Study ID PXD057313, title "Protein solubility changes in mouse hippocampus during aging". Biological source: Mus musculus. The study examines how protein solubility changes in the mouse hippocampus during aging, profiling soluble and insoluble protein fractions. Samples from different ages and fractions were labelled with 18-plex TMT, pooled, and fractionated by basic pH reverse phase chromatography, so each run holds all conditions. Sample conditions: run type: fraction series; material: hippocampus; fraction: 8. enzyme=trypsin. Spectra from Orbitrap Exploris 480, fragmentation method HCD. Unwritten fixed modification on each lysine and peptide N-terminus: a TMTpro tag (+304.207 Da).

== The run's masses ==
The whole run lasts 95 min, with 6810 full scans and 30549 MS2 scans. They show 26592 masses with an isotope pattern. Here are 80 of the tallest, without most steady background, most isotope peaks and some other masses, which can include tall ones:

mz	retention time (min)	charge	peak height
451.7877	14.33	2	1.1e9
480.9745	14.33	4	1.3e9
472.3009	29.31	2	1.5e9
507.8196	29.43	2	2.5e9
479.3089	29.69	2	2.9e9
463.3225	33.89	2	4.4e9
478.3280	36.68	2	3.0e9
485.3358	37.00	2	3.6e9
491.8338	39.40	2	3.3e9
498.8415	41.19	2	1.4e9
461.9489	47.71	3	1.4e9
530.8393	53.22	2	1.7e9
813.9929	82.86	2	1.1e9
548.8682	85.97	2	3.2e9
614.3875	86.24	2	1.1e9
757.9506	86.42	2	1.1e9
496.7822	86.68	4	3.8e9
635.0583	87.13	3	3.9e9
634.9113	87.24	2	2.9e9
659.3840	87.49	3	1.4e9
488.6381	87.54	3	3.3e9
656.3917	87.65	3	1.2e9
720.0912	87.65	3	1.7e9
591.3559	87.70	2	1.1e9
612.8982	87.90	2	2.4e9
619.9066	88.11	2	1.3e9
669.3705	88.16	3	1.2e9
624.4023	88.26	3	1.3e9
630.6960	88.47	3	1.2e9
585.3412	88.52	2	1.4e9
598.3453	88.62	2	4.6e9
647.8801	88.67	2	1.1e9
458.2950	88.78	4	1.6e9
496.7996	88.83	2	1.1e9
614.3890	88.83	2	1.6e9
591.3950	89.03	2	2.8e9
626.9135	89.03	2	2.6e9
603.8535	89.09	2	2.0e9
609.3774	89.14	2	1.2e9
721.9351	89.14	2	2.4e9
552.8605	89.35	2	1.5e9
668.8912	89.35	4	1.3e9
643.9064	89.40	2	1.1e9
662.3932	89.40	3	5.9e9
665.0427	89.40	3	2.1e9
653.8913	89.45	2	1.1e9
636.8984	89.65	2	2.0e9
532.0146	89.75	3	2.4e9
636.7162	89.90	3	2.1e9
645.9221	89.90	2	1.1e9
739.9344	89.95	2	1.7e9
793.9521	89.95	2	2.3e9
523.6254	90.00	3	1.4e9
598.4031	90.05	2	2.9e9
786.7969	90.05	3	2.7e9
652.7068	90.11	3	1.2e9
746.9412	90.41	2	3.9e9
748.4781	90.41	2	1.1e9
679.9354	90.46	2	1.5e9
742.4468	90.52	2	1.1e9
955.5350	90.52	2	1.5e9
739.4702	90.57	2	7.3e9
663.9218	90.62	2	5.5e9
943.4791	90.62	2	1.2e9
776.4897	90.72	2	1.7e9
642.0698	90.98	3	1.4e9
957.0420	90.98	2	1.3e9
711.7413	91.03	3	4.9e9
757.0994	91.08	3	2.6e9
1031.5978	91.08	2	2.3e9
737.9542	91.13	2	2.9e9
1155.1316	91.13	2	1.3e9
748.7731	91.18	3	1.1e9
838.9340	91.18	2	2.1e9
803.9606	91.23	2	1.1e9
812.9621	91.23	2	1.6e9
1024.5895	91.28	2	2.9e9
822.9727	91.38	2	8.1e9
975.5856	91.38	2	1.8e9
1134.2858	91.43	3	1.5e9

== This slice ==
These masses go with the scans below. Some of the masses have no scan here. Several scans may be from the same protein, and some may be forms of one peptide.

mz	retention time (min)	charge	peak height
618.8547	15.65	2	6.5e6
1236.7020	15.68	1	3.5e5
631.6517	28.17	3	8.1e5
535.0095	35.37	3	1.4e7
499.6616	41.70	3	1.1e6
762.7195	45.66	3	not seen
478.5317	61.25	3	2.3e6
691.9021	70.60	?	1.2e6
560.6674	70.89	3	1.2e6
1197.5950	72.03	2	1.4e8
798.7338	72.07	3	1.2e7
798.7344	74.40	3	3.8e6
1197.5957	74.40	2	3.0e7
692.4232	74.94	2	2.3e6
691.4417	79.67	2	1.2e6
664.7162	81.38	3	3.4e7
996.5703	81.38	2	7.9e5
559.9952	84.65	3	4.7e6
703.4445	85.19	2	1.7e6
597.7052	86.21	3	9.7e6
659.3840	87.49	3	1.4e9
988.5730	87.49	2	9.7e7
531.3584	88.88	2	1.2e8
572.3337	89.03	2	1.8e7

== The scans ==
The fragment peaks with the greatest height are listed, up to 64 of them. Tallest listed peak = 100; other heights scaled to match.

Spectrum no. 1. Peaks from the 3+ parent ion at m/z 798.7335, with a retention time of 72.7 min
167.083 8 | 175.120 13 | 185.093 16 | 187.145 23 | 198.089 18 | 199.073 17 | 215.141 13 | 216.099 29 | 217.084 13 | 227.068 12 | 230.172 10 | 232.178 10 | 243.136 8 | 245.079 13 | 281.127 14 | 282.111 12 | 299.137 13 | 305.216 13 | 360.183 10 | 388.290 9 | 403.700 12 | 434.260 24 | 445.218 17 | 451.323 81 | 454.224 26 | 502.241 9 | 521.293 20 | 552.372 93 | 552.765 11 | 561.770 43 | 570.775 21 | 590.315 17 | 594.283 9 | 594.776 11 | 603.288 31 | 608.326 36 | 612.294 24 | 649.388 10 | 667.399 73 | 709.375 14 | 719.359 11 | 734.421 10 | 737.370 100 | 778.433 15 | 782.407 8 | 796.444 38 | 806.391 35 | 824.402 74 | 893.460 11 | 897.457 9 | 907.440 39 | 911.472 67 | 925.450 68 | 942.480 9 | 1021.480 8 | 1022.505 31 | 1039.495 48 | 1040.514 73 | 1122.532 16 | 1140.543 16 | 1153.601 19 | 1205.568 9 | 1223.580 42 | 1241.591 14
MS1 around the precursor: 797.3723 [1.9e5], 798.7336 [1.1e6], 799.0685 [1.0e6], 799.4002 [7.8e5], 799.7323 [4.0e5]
Candidate sequences:
1. ESSESTNTTIEDEDTK: 99%
Annotation:
187.145 → internal-TI-CO
198.089 → internal-TN-H2O
199.073 → internal-SE-H2O
215.141 → internal-TI
216.099 → internal-TN
217.084 → internal-SE
227.068 → internal-ED-H2O
243.136 → internal-IE
245.079 → internal-ED
305.216 → whole tag
434.260 → b1+
451.323 → y1+
521.293 → b2+
552.372 → y2+
590.315 → b3-H2O+
608.326 → b3+
649.388 → y3-H2O+
667.399 → y3+
709.375 → a4+
719.359 → b4-H2O+
737.370 → b4+
778.433 → y4-H2O+
796.444 → y4+
806.391 → b5-H2O+
824.402 → b5+
893.460 → y5-H2O+
897.457 → a6+
907.440 → b6-H2O+
911.472 → y5+
925.450 → b6+
1021.480 → b7-H2O+
1022.505 → y6-H2O+
1039.495 → b7+
1040.514 → y6+
1122.532 → b8-H2O+
1140.543 → b8+
1153.601 → y7+
1223.580 → b9-H2O+
1241.591 → b9+

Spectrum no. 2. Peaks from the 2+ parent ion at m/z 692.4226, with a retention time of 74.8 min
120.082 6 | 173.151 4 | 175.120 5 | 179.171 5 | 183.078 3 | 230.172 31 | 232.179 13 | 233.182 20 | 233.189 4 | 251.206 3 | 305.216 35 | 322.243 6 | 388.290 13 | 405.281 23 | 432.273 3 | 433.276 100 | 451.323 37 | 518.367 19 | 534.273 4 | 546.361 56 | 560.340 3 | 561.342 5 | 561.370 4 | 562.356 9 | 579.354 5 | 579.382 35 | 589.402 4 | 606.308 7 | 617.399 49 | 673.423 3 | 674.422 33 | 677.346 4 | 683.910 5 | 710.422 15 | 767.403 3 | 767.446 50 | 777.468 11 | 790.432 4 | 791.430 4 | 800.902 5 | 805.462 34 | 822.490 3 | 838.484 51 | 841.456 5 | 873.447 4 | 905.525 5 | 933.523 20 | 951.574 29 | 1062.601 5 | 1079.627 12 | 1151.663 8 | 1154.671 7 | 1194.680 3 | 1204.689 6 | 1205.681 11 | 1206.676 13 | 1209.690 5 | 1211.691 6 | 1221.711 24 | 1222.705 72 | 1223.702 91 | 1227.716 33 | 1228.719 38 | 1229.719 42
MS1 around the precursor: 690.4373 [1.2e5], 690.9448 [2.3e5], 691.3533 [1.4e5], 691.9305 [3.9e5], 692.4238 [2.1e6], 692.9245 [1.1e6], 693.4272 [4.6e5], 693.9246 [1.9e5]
Candidate sequences:
1. QIAGMQK: 99%
Annotation:
305.216 → whole tag
405.281 → a1+
433.276 → b1+
451.323 → y1+
518.367 → a2+
546.361 → b2+
561.370 → y2-H2O+
562.356 → y2-NH3+
579.382 → y2+
589.402 → a3+
617.399 → b3+
674.422 → b4+
683.910 → precursor-NH3++
710.422 → y3+
767.446 → y4+
777.468 → a5+
805.462 → b5+
838.484 → y5+
905.525 → a6+
933.523 → b6+
951.574 → y6+

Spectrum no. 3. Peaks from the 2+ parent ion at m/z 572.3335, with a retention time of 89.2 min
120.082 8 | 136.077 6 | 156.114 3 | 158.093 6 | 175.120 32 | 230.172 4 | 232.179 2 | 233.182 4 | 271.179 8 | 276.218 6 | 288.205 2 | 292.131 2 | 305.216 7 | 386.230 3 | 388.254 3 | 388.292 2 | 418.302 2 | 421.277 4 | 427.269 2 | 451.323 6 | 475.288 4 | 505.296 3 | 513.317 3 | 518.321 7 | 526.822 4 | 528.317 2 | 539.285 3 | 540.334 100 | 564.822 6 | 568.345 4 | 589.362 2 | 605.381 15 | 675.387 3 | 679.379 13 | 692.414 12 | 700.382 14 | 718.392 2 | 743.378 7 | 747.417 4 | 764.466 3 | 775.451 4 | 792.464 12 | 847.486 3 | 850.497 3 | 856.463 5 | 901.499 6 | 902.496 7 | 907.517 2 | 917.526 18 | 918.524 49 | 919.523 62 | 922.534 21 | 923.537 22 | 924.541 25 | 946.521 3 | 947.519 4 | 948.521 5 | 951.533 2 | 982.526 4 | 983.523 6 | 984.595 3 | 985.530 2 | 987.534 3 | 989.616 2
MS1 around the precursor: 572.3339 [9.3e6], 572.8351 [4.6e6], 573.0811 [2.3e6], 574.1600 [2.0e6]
Candidate sequences:
1. M(+15.99)SFGLLR: 99%
Annotation:
120.082 → immonium F
158.093 → y1-NH3+
175.120 → y1+
271.179 → y2-NH3+
288.205 → y2+
305.216 → whole tag
475.288 → b2-CH4SO+
539.285 → b2+
540.334 → precursor-CH4SO++
605.381 → y5+
675.387 → y6-NH3+
679.379 → b4-CH4SO+
692.414 → y6+
743.378 → b4+
792.464 → b5-CH4SO+
856.463 → b5+
951.533 → b6-H2O+

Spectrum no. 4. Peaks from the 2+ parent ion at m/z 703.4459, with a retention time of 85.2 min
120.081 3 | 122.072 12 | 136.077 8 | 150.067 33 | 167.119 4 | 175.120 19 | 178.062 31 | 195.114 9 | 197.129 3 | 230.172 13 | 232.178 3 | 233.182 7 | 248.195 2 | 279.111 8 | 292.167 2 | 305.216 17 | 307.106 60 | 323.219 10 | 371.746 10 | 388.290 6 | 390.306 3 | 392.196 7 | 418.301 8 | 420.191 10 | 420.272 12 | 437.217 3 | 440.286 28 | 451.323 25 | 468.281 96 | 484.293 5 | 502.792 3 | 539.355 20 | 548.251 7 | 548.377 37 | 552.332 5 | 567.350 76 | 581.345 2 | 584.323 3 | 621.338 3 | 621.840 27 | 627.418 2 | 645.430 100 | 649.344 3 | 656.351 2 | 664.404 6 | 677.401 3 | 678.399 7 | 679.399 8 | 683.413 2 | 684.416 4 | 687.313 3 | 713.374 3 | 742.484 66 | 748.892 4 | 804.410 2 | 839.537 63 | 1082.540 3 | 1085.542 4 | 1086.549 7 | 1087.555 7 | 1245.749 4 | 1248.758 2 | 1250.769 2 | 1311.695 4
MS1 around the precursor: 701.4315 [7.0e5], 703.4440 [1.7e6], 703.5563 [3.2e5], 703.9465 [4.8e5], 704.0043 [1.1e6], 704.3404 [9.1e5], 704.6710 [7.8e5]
Candidate sequences:
1. YVPPPPK: 99%
Annotation:
136.077 → immonium Y
167.119 → internal-PP-CO
195.114 → internal-PP
197.129 → internal-VP
292.167 → internal-PPP
305.216 → whole tag
371.746 → y4++
420.272 → y5++
440.286 → a1+
451.323 → y1+
468.281 → b1+
539.355 → a2+
548.377 → y2+
567.350 → b2+
627.418 → y3-H2O+
645.430 → y3+
664.404 → b3+
742.484 → y4+
839.537 → y5+

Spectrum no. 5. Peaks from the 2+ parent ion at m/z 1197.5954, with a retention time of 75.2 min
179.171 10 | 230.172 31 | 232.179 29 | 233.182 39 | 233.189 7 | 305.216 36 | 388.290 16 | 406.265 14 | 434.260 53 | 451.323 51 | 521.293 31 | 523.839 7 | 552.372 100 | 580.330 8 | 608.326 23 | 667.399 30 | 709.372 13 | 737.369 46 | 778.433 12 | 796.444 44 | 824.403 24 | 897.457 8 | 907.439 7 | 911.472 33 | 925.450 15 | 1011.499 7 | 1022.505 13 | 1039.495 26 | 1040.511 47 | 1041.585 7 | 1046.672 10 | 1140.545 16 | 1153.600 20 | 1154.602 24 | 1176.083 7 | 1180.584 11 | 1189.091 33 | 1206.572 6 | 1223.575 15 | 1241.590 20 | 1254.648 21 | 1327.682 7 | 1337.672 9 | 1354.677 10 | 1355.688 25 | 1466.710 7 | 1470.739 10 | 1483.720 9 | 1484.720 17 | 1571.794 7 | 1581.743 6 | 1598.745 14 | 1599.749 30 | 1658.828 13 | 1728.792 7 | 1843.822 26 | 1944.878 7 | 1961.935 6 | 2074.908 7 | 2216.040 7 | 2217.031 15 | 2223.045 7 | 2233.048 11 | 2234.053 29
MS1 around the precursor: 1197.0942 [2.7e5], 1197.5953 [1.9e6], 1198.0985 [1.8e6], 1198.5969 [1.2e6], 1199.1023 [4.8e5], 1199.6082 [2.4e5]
Same neutral mass as scan 1, at another charge, but 3 min later. Recurring here: scan 1's b9+, y1+, y2+, y3+, y4+, y5+, y6+ and y7+.
Candidate sequences:
1. ESSESTNTTIEDEDTK: 99%
Annotation:
305.216 → whole tag
406.265 → a1+
434.260 → b1+
451.323 → y1+
521.293 → b2+
552.372 → y2+
580.330 → a3+
608.326 → b3+
667.399 → y3+
709.372 → a4+
737.369 → b4+
778.433 → y4-H2O+
796.444 → y4+
824.403 → b5+
897.457 → a6+
907.439 → b6-H2O+
911.472 → y5+
925.450 → b6+
1011.499 → a7+
1022.505 → y6-H2O+
1039.495 → b7+
1040.511 → y6+
1140.545 → b8+
1153.600 → y7+
1154.602 → y7+ 13C
1189.091 → precursor-NH3++
1223.575 → b9-H2O+
1241.590 → b9+
1254.648 → y8+
1354.677 → b10+
1355.688 → y9+
1483.720 → b11+
1598.745 → b12+

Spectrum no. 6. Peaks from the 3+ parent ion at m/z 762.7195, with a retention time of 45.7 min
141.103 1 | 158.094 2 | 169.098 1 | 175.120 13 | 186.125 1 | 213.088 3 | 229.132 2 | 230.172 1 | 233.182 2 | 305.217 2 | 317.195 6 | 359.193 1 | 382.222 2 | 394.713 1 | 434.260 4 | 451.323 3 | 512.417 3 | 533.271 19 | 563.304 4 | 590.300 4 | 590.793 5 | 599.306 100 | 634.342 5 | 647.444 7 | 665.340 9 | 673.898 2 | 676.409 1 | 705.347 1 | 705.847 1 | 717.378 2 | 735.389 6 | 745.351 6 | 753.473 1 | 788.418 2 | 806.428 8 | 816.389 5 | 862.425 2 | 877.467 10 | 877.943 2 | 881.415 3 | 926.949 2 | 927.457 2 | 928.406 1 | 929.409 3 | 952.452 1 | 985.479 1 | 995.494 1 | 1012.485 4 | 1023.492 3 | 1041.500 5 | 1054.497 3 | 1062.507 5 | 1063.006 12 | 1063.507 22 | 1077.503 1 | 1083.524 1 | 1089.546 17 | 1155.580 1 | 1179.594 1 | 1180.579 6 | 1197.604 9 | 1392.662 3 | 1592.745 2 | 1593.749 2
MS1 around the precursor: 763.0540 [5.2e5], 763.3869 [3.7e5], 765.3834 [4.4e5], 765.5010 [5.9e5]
Candidate sequences:
1. EEATAAPDPAGRAPDSEAAR: 99%
Annotation:
141.103 → internal-AP-CO
158.094 → y1-NH3+
169.098 → internal-AP
175.120 → y1+
213.088 → internal-PD
229.132 → y2-NH3+
305.217 → whole tag
317.195 → y3+
382.222 → internal-PAGR
434.260 → b1+
533.271 → y5+
563.304 → b2+
590.300 → y12-H2O++
590.793 → y12-NH3++
599.306 → y12++
634.342 → b3+
705.347 → y14++
705.847 → y14++ 13C
717.378 → b4-H2O+
735.389 → b4+
745.351 → y7+
788.418 → b5-H2O+
806.428 → b5+
816.389 → y8+
862.425 → y18++
877.467 → b6+
926.949 → y19++
927.457 → y19++ 13C
985.479 → b17++
1012.485 → y10-NH3+
1083.524 → y11-NH3+
1089.546 → b8+
1179.594 → y12-H2O+
1180.579 → y12-NH3+
1197.604 → y12+
1392.662 → y14-NH3+

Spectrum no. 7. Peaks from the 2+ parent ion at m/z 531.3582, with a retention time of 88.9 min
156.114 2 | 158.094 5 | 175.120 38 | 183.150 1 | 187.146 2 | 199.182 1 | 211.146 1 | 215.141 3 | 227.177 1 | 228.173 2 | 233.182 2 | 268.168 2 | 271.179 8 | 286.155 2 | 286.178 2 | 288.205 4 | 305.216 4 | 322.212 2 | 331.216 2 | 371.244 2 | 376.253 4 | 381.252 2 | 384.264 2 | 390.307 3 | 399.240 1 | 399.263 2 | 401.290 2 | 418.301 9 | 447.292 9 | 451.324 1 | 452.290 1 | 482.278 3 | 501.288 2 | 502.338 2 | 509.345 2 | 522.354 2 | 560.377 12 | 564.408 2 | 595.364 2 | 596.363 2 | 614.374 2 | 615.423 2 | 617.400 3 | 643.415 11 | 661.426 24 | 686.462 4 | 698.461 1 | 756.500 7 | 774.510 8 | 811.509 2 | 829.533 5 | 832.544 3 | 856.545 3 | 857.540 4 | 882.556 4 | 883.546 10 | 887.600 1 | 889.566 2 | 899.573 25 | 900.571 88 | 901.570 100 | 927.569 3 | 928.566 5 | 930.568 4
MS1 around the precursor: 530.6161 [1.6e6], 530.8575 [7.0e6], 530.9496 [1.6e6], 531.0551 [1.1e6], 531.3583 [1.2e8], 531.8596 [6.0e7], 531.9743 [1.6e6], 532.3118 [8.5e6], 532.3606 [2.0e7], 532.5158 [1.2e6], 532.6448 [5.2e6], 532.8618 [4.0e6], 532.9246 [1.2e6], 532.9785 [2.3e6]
Candidate sequences:
1. AALTIIR: 50%
2. AAITILR: 50%
The I/L forms fit the peaks equally well.
Annotation (best match):
158.094 → y1-NH3+
175.120 → y1+
268.168 → internal-ALT-H2O
271.179 → y2-NH3+
286.178 → internal-ALT
288.205 → y2+
305.216 → whole tag
376.253 → b1+
384.264 → y3-NH3+
399.263 → internal-ALTI
401.290 → y3+
447.292 → b2+
502.338 → y4+
522.354 → precursor-H2O++
560.377 → b3+
615.423 → y5+
643.415 → b4-H2O+
661.426 → b4+
686.462 → y6+
756.500 → b5-H2O+
774.510 → b5+
887.600 → b6+

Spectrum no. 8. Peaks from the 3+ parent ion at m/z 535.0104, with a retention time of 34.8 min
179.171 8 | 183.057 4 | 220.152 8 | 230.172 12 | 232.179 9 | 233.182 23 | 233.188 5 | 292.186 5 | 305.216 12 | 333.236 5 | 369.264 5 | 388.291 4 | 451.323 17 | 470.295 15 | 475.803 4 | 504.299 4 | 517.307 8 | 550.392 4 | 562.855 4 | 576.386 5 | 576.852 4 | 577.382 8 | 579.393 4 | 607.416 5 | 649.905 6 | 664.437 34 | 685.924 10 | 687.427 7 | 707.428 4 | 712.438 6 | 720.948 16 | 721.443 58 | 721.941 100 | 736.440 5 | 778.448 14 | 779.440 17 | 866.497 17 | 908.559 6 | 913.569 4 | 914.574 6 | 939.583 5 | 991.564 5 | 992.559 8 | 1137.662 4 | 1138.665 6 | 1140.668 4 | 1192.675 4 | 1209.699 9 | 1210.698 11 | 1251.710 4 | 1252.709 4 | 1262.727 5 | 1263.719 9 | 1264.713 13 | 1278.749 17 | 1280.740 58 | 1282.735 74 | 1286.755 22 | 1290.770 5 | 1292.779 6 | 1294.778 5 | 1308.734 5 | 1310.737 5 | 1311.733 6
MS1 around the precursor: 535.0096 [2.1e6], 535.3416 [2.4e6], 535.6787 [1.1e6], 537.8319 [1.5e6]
Candidate sequences:
1. KSDGGVK: 90%
Annotation:
305.216 → whole tag
369.264 → b1++
451.323 → y1+
470.295 → b3++
550.392 → y2+
576.852 → b6++
607.416 → y3+
664.437 → y4+
866.497 → y6+
939.583 → b3+

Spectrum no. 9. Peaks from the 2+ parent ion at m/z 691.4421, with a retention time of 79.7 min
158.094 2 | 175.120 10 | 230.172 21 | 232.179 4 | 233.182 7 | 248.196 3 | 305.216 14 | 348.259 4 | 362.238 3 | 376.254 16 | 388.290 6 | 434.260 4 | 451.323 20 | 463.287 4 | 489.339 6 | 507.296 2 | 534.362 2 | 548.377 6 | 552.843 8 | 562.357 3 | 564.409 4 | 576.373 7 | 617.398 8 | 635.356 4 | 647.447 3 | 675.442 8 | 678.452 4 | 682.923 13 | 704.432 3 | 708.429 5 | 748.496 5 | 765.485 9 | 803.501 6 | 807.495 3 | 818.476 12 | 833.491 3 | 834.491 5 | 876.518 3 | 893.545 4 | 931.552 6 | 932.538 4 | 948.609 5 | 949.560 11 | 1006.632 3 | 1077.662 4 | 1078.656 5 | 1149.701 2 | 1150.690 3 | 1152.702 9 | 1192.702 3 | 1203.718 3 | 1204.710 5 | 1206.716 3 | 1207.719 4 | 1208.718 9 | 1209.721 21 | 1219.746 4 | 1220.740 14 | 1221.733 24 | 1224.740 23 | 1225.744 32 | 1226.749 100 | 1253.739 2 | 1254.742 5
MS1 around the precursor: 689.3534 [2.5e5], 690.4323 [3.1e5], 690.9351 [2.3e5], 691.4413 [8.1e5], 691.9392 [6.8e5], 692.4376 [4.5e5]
Candidate sequences:
1. ALQSNLK: 99%
Annotation:
305.216 → whole tag
348.259 → a1+
376.254 → b1+
451.323 → y1+
489.339 → b2+
564.409 → y2+
617.398 → b3+
678.452 → y3+
682.923 → precursor-NH3++
704.432 → b4+
765.485 → y4+
818.476 → b5+
876.518 → y5-NH3+
893.545 → y5+
931.552 → b6+
1006.632 → y6+

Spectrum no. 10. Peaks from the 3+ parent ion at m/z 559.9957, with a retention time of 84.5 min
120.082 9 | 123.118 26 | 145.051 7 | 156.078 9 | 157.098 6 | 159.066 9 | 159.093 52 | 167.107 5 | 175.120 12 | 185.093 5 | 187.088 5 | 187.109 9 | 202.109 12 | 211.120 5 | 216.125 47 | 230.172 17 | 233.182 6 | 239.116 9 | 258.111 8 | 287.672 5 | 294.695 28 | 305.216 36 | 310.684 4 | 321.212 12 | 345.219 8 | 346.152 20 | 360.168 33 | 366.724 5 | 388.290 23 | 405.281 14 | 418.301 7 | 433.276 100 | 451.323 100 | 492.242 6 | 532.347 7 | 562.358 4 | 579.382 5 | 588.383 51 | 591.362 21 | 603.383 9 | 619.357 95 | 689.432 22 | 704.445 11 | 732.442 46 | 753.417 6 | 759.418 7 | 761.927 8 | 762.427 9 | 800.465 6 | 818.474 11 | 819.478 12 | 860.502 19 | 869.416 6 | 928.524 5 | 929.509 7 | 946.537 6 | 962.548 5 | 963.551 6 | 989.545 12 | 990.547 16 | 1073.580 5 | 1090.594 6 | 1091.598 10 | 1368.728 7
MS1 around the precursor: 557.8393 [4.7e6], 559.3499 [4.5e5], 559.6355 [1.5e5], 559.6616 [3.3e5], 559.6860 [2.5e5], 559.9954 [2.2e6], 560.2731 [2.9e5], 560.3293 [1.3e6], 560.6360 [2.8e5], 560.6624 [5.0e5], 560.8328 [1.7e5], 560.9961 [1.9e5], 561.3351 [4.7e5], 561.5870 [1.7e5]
Candidate sequences:
1. QWLQETHK: 99%
Annotation:
159.093 → immonium W
211.120 → internal-TH-CO
239.116 → internal-TH
258.111 → internal-QE
294.695 → y2++
305.216 → whole tag
345.219 → y3++
405.281 → a1+
433.276 → b1+
451.323 → y1+
588.383 → y2+
591.362 → a2+
619.357 → b2+
689.432 → y3+
704.445 → a3+
732.442 → b3+
800.465 → y4-H2O+
818.474 → y4+
860.502 → b4+
928.524 → y5-H2O+
929.509 → y5-NH3+
946.537 → y5+
989.545 → b5+
1090.594 → b6+

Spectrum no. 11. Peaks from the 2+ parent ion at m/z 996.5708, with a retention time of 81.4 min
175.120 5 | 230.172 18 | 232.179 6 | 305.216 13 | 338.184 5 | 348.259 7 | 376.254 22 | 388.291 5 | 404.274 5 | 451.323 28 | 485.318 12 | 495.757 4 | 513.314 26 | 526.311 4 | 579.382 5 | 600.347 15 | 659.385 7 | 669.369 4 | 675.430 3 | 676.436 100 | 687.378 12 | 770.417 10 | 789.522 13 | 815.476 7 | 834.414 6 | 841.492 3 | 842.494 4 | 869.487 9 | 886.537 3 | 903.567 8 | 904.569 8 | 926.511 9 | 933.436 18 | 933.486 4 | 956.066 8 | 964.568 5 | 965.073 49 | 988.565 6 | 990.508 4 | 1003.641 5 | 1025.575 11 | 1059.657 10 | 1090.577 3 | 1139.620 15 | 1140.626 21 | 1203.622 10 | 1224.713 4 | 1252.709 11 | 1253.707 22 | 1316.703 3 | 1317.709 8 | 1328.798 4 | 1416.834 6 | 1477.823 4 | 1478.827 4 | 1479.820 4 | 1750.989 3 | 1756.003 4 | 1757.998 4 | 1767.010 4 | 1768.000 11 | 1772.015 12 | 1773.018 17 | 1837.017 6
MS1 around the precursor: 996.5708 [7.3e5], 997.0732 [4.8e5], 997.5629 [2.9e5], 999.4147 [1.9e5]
Candidate sequences:
1. AHSSM(+15.99)VGVNLPQK: 99%
Annotation:
305.216 → whole tag
348.259 → a1+
376.254 → b1+
451.323 → y1+
485.318 → a2+
495.757 → b7++
513.314 → b2+
579.382 → y2+
600.347 → b3+
659.385 → a4+
669.369 → b4-H2O+
676.436 → y3+
687.378 → b4+
770.417 → b5-CH4SO+
789.522 → y4+
834.414 → b5+
869.487 → b6-CH4SO+
886.537 → y5-NH3+
903.567 → y5+
904.569 → y5+ 13C
926.511 → b7-CH4SO+
933.486 → b6+
964.568 → precursor-CH4SO++
990.508 → b7+
1025.575 → b8-CH4SO+
1059.657 → y7+
1139.620 → b9-CH4SO+
1140.626 → b9-CH4SO+ 13C
1203.622 → b9+
1252.709 → b10-CH4SO+
1316.703 → b10+
1328.798 → y10-CH4SO+
1477.823 → b12-CH4SO+
1478.827 → b12-CH4SO+ 13C
1479.820 → y11+

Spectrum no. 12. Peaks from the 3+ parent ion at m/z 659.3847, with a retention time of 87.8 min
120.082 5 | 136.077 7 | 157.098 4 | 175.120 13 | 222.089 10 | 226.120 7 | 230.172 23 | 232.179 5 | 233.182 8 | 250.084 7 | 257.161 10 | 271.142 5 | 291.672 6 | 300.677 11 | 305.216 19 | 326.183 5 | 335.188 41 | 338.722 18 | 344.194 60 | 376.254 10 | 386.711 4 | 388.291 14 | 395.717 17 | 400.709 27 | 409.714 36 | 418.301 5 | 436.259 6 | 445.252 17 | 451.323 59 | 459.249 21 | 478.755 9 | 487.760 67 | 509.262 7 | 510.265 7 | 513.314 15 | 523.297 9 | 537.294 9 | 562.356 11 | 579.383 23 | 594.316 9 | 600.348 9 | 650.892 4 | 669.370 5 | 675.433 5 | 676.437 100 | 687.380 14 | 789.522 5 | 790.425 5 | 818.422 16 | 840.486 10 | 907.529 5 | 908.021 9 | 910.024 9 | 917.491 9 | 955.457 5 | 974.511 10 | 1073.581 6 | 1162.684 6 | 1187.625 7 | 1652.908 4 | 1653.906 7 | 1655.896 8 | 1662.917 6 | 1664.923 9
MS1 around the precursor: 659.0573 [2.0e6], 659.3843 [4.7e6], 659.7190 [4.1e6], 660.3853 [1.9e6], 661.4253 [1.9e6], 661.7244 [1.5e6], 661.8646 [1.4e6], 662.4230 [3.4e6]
Relative to scan 11, this peptide measures about 15.99 Da lighter. Recurring here: scan 11's b1+, b2+, b3+, b4+, y1+, y2+, y3+ and y4+. Moved by the same mass, divided by the ion's charge: scan 11's b5+ to 818.422, b6+ to 917.491, b7+ to 974.511, b7++ to 487.760, b9+ to 1187.625.
Candidate sequences:
1. AHSSMVGVNLPQK: 99%
Annotation:
157.098 → internal-VG
226.120 → internal-PQ
257.161 → b2++
271.142 → internal-GVN
291.672 → b3-H2O++
300.677 → b3++
305.216 → whole tag
335.188 → b4-H2O++
338.722 → y3++
344.194 → b4++
376.254 → b1+
400.709 → b5-H2O++
409.714 → b5++
451.323 → y1+
459.249 → b6++
478.755 → b7-H2O++
487.760 → b7++
513.314 → b2+
537.294 → b8++
562.356 → y2-NH3+
579.383 → y2+
594.316 → b9++
600.348 → b3+
669.370 → b4-H2O+
676.437 → y3+
687.380 → b4+
789.522 → y4+
790.425 → a5+
818.422 → b5+
917.491 → b6+
974.511 → b7+
1073.581 → b8+
1187.625 → b9+

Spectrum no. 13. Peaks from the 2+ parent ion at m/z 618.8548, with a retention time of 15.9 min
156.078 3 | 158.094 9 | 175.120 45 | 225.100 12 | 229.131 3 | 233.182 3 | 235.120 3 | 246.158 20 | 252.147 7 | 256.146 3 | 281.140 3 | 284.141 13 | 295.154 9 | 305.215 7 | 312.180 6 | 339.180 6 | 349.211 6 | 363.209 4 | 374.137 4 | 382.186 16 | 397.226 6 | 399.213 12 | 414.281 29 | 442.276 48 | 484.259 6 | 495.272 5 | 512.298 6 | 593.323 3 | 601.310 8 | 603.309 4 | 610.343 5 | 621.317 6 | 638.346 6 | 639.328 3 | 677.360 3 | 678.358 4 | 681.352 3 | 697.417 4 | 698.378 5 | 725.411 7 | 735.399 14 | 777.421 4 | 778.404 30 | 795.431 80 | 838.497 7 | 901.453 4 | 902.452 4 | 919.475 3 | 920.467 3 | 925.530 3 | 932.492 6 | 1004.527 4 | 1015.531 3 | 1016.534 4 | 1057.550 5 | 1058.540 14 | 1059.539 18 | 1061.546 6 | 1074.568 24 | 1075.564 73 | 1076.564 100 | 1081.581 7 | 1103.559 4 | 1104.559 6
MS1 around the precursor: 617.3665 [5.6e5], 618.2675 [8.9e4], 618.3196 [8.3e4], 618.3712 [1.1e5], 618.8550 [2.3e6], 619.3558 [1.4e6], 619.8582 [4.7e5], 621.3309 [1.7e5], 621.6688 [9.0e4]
Candidate sequences:
1. HPWISHR: 99%
Annotation:
158.094 → y1-NH3+
175.120 → y1+
225.100 → internal-SH
256.146 → internal-PW-CO
284.141 → internal-PW
295.154 → y2-NH3+
305.215 → whole tag
312.180 → y2+
382.186 → y3-NH3+
397.226 → internal-PWI
399.213 → y3+
414.281 → a1+
442.276 → b1+
484.259 → internal-PWIS
495.272 → y4-NH3+
512.298 → y4+
610.343 → precursor-NH3++
621.317 → internal-PWISH
681.352 → y5-NH3+
697.417 → a3+
698.378 → y5+
725.411 → b3+
777.421 → y6-H2O+
778.404 → y6-NH3+
795.431 → y6+
838.497 → b4+
925.530 → b5+

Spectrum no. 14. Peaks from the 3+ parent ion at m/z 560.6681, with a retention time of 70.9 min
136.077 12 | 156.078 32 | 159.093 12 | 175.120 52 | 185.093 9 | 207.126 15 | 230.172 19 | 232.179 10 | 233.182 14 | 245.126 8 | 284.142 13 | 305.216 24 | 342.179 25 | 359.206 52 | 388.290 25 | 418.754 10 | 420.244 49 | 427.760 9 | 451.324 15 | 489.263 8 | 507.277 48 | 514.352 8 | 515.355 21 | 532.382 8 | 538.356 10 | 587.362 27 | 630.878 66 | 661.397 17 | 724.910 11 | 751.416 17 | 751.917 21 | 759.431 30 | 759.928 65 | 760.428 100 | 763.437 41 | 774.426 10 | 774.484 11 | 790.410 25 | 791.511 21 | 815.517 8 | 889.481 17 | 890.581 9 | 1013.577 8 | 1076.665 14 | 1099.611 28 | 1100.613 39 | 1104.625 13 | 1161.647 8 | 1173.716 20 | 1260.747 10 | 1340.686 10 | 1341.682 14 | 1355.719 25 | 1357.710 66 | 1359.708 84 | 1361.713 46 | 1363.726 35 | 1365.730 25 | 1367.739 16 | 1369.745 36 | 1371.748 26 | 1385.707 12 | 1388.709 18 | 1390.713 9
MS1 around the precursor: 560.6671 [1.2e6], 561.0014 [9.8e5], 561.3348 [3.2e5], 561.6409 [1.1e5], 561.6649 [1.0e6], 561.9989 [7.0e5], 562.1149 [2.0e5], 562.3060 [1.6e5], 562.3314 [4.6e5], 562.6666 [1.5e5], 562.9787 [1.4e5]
Candidate sequences:
1. DSPWVKPSR: 99%
Annotation:
159.093 → immonium W
175.120 → y1+
245.126 → y2-NH3+
305.216 → whole tag
342.179 → y3-NH3+
359.206 → y3+
420.244 → b1+
489.263 → b2-H2O+
507.277 → b2+
587.362 → y7++
630.878 → y8++
661.397 → b6++
774.484 → y4-NH3+
790.410 → b4+
791.511 → y4+
815.517 → internal-PWVK
889.481 → b5+
890.581 → y5+
1076.665 → y6+
1173.716 → y7+
1260.747 → y8+

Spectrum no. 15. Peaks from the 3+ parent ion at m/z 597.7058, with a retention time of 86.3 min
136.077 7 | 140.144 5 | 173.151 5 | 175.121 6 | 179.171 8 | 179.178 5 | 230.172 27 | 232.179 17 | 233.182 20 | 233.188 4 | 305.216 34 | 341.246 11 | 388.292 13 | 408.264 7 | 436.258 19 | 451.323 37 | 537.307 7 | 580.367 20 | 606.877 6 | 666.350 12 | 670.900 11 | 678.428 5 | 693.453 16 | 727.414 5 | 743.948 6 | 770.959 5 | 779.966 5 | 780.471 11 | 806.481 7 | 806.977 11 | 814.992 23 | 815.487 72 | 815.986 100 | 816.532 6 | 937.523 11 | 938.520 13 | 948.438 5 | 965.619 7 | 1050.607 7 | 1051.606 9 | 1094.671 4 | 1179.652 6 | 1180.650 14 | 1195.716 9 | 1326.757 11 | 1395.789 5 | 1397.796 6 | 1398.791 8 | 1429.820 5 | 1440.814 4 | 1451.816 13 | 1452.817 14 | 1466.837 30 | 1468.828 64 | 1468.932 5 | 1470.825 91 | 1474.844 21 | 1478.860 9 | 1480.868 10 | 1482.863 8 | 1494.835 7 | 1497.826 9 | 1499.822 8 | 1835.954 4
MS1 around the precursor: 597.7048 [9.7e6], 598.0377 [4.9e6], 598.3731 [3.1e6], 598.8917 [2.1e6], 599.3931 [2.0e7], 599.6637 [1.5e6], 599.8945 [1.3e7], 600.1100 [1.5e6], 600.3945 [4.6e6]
Candidate sequences:
1. MTEKLEK: 90%
Annotation:
305.216 → whole tag
408.264 → a1+
436.258 → b1+
451.323 → y1+
537.307 → b2+
580.367 → y2+
666.350 → b3+
670.900 → b6++
678.428 → y6++
693.453 → y3+

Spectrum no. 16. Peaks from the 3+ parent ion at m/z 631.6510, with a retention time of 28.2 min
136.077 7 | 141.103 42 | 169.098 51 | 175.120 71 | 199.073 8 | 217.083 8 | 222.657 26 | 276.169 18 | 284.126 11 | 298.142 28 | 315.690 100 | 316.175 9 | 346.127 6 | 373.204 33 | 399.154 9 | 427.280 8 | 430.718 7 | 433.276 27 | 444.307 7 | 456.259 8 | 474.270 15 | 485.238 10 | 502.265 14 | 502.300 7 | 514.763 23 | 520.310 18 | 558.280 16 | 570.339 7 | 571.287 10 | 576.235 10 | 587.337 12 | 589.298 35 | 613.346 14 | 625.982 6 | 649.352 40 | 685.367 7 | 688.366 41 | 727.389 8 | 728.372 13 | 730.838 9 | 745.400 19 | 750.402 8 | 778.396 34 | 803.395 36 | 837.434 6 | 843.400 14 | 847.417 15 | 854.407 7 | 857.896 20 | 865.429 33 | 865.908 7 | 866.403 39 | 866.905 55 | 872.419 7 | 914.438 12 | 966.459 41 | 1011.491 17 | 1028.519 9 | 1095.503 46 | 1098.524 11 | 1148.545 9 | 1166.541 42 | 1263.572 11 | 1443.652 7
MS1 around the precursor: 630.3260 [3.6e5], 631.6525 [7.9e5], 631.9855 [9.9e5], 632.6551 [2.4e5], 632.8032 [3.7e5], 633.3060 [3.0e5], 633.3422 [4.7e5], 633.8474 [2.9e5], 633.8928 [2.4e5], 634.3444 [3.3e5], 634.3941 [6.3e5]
Candidate sequences:
1. QSEESPADDGELRR: 99%
Annotation:
141.103 → internal-PA-CO
169.098 → internal-PA
175.120 → y1+
199.073 → internal-SE-H2O
217.083 → internal-SE
222.657 → y3++
284.126 → internal-PAD
315.690 → y5++
346.127 → internal-SEE
373.204 → y6++
399.154 → internal-PADD
427.280 → y3-NH3+
430.718 → y7++
433.276 → b1+
444.307 → y3+
456.259 → internal-GELR
502.300 → b2-H2O+
514.763 → y9++
520.310 → b2+
558.280 → y10++
613.346 → y5-NH3+
625.982 → precursor-NH3+++
649.352 → b3+
727.389 → y6-H2O+
728.372 → y6-NH3+
730.838 → y13++
745.400 → y6+
750.402 → a4+
778.396 → b4+
837.434 → a5+
843.400 → y7-NH3+
847.417 → b5-H2O+
865.429 → b5+
914.438 → y8-NH3+
1011.491 → y9-NH3+
1028.519 → y9+
1098.524 → y10-NH3+
1148.545 → b8+
1263.572 → b9+
1443.652 → y13-NH3+

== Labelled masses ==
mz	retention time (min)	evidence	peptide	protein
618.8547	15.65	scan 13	HPWISHR	Camk2a
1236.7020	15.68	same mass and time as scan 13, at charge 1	HPWISHR	Camk2a
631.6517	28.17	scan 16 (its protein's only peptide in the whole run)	QSEESPADDGELRR	Atrx (rests on one peptide)
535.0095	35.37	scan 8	KSDGGVK	Camk2g
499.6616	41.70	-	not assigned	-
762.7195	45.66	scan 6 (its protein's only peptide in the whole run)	EEATAAPDPAGRAPDSEAAR	Tamalin (rests on one peptide)
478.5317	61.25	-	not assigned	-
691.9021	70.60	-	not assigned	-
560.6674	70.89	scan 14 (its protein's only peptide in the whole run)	DSPWVKPSR	Ehmt2 (rests on one peptide)
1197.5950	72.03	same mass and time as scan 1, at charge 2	ESSESTNTTIEDEDTK	Camk2a
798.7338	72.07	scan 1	ESSESTNTTIEDEDTK	Camk2a
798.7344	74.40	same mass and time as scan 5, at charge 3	ESSESTNTTIEDEDTK	Camk2a
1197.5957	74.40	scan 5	ESSESTNTTIEDEDTK	Camk2a
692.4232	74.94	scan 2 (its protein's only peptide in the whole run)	QIAGMQK	Gulp1 (rests on one peptide)
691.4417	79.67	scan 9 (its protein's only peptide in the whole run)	ALQSNLK	Dop1b (rests on one peptide)
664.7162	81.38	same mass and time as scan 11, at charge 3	AHSSM(+15.99)VGVNLPQK	Pgk1
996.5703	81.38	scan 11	AHSSM(+15.99)VGVNLPQK	Pgk1
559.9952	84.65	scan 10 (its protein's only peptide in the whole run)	QWLQETHK	Sec14l1 (rests on one peptide)
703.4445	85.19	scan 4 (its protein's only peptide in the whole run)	YVPPPPK	Tmem185b (rests on one peptide)
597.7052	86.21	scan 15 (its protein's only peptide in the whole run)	MTEKLEK	Smarca2 (rests on one peptide)
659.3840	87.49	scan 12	AHSSMVGVNLPQK	Pgk1
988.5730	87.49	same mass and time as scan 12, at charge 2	AHSSMVGVNLPQK	Pgk1
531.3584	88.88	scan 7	AALTIIR (I or L uncertain)	Myo1d (or a close relative)
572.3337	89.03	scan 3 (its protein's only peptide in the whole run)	M(+15.99)SFGLLR	Smdt1 (rests on one peptide)

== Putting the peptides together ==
- Scans 1, 5 and 13: 2 peptides of Calcium/calmodulin-dependent protein kinase type II subunit alpha (Camk2a, P11798). These scans cover residues 268-274 and 329-344 of its 478 residues.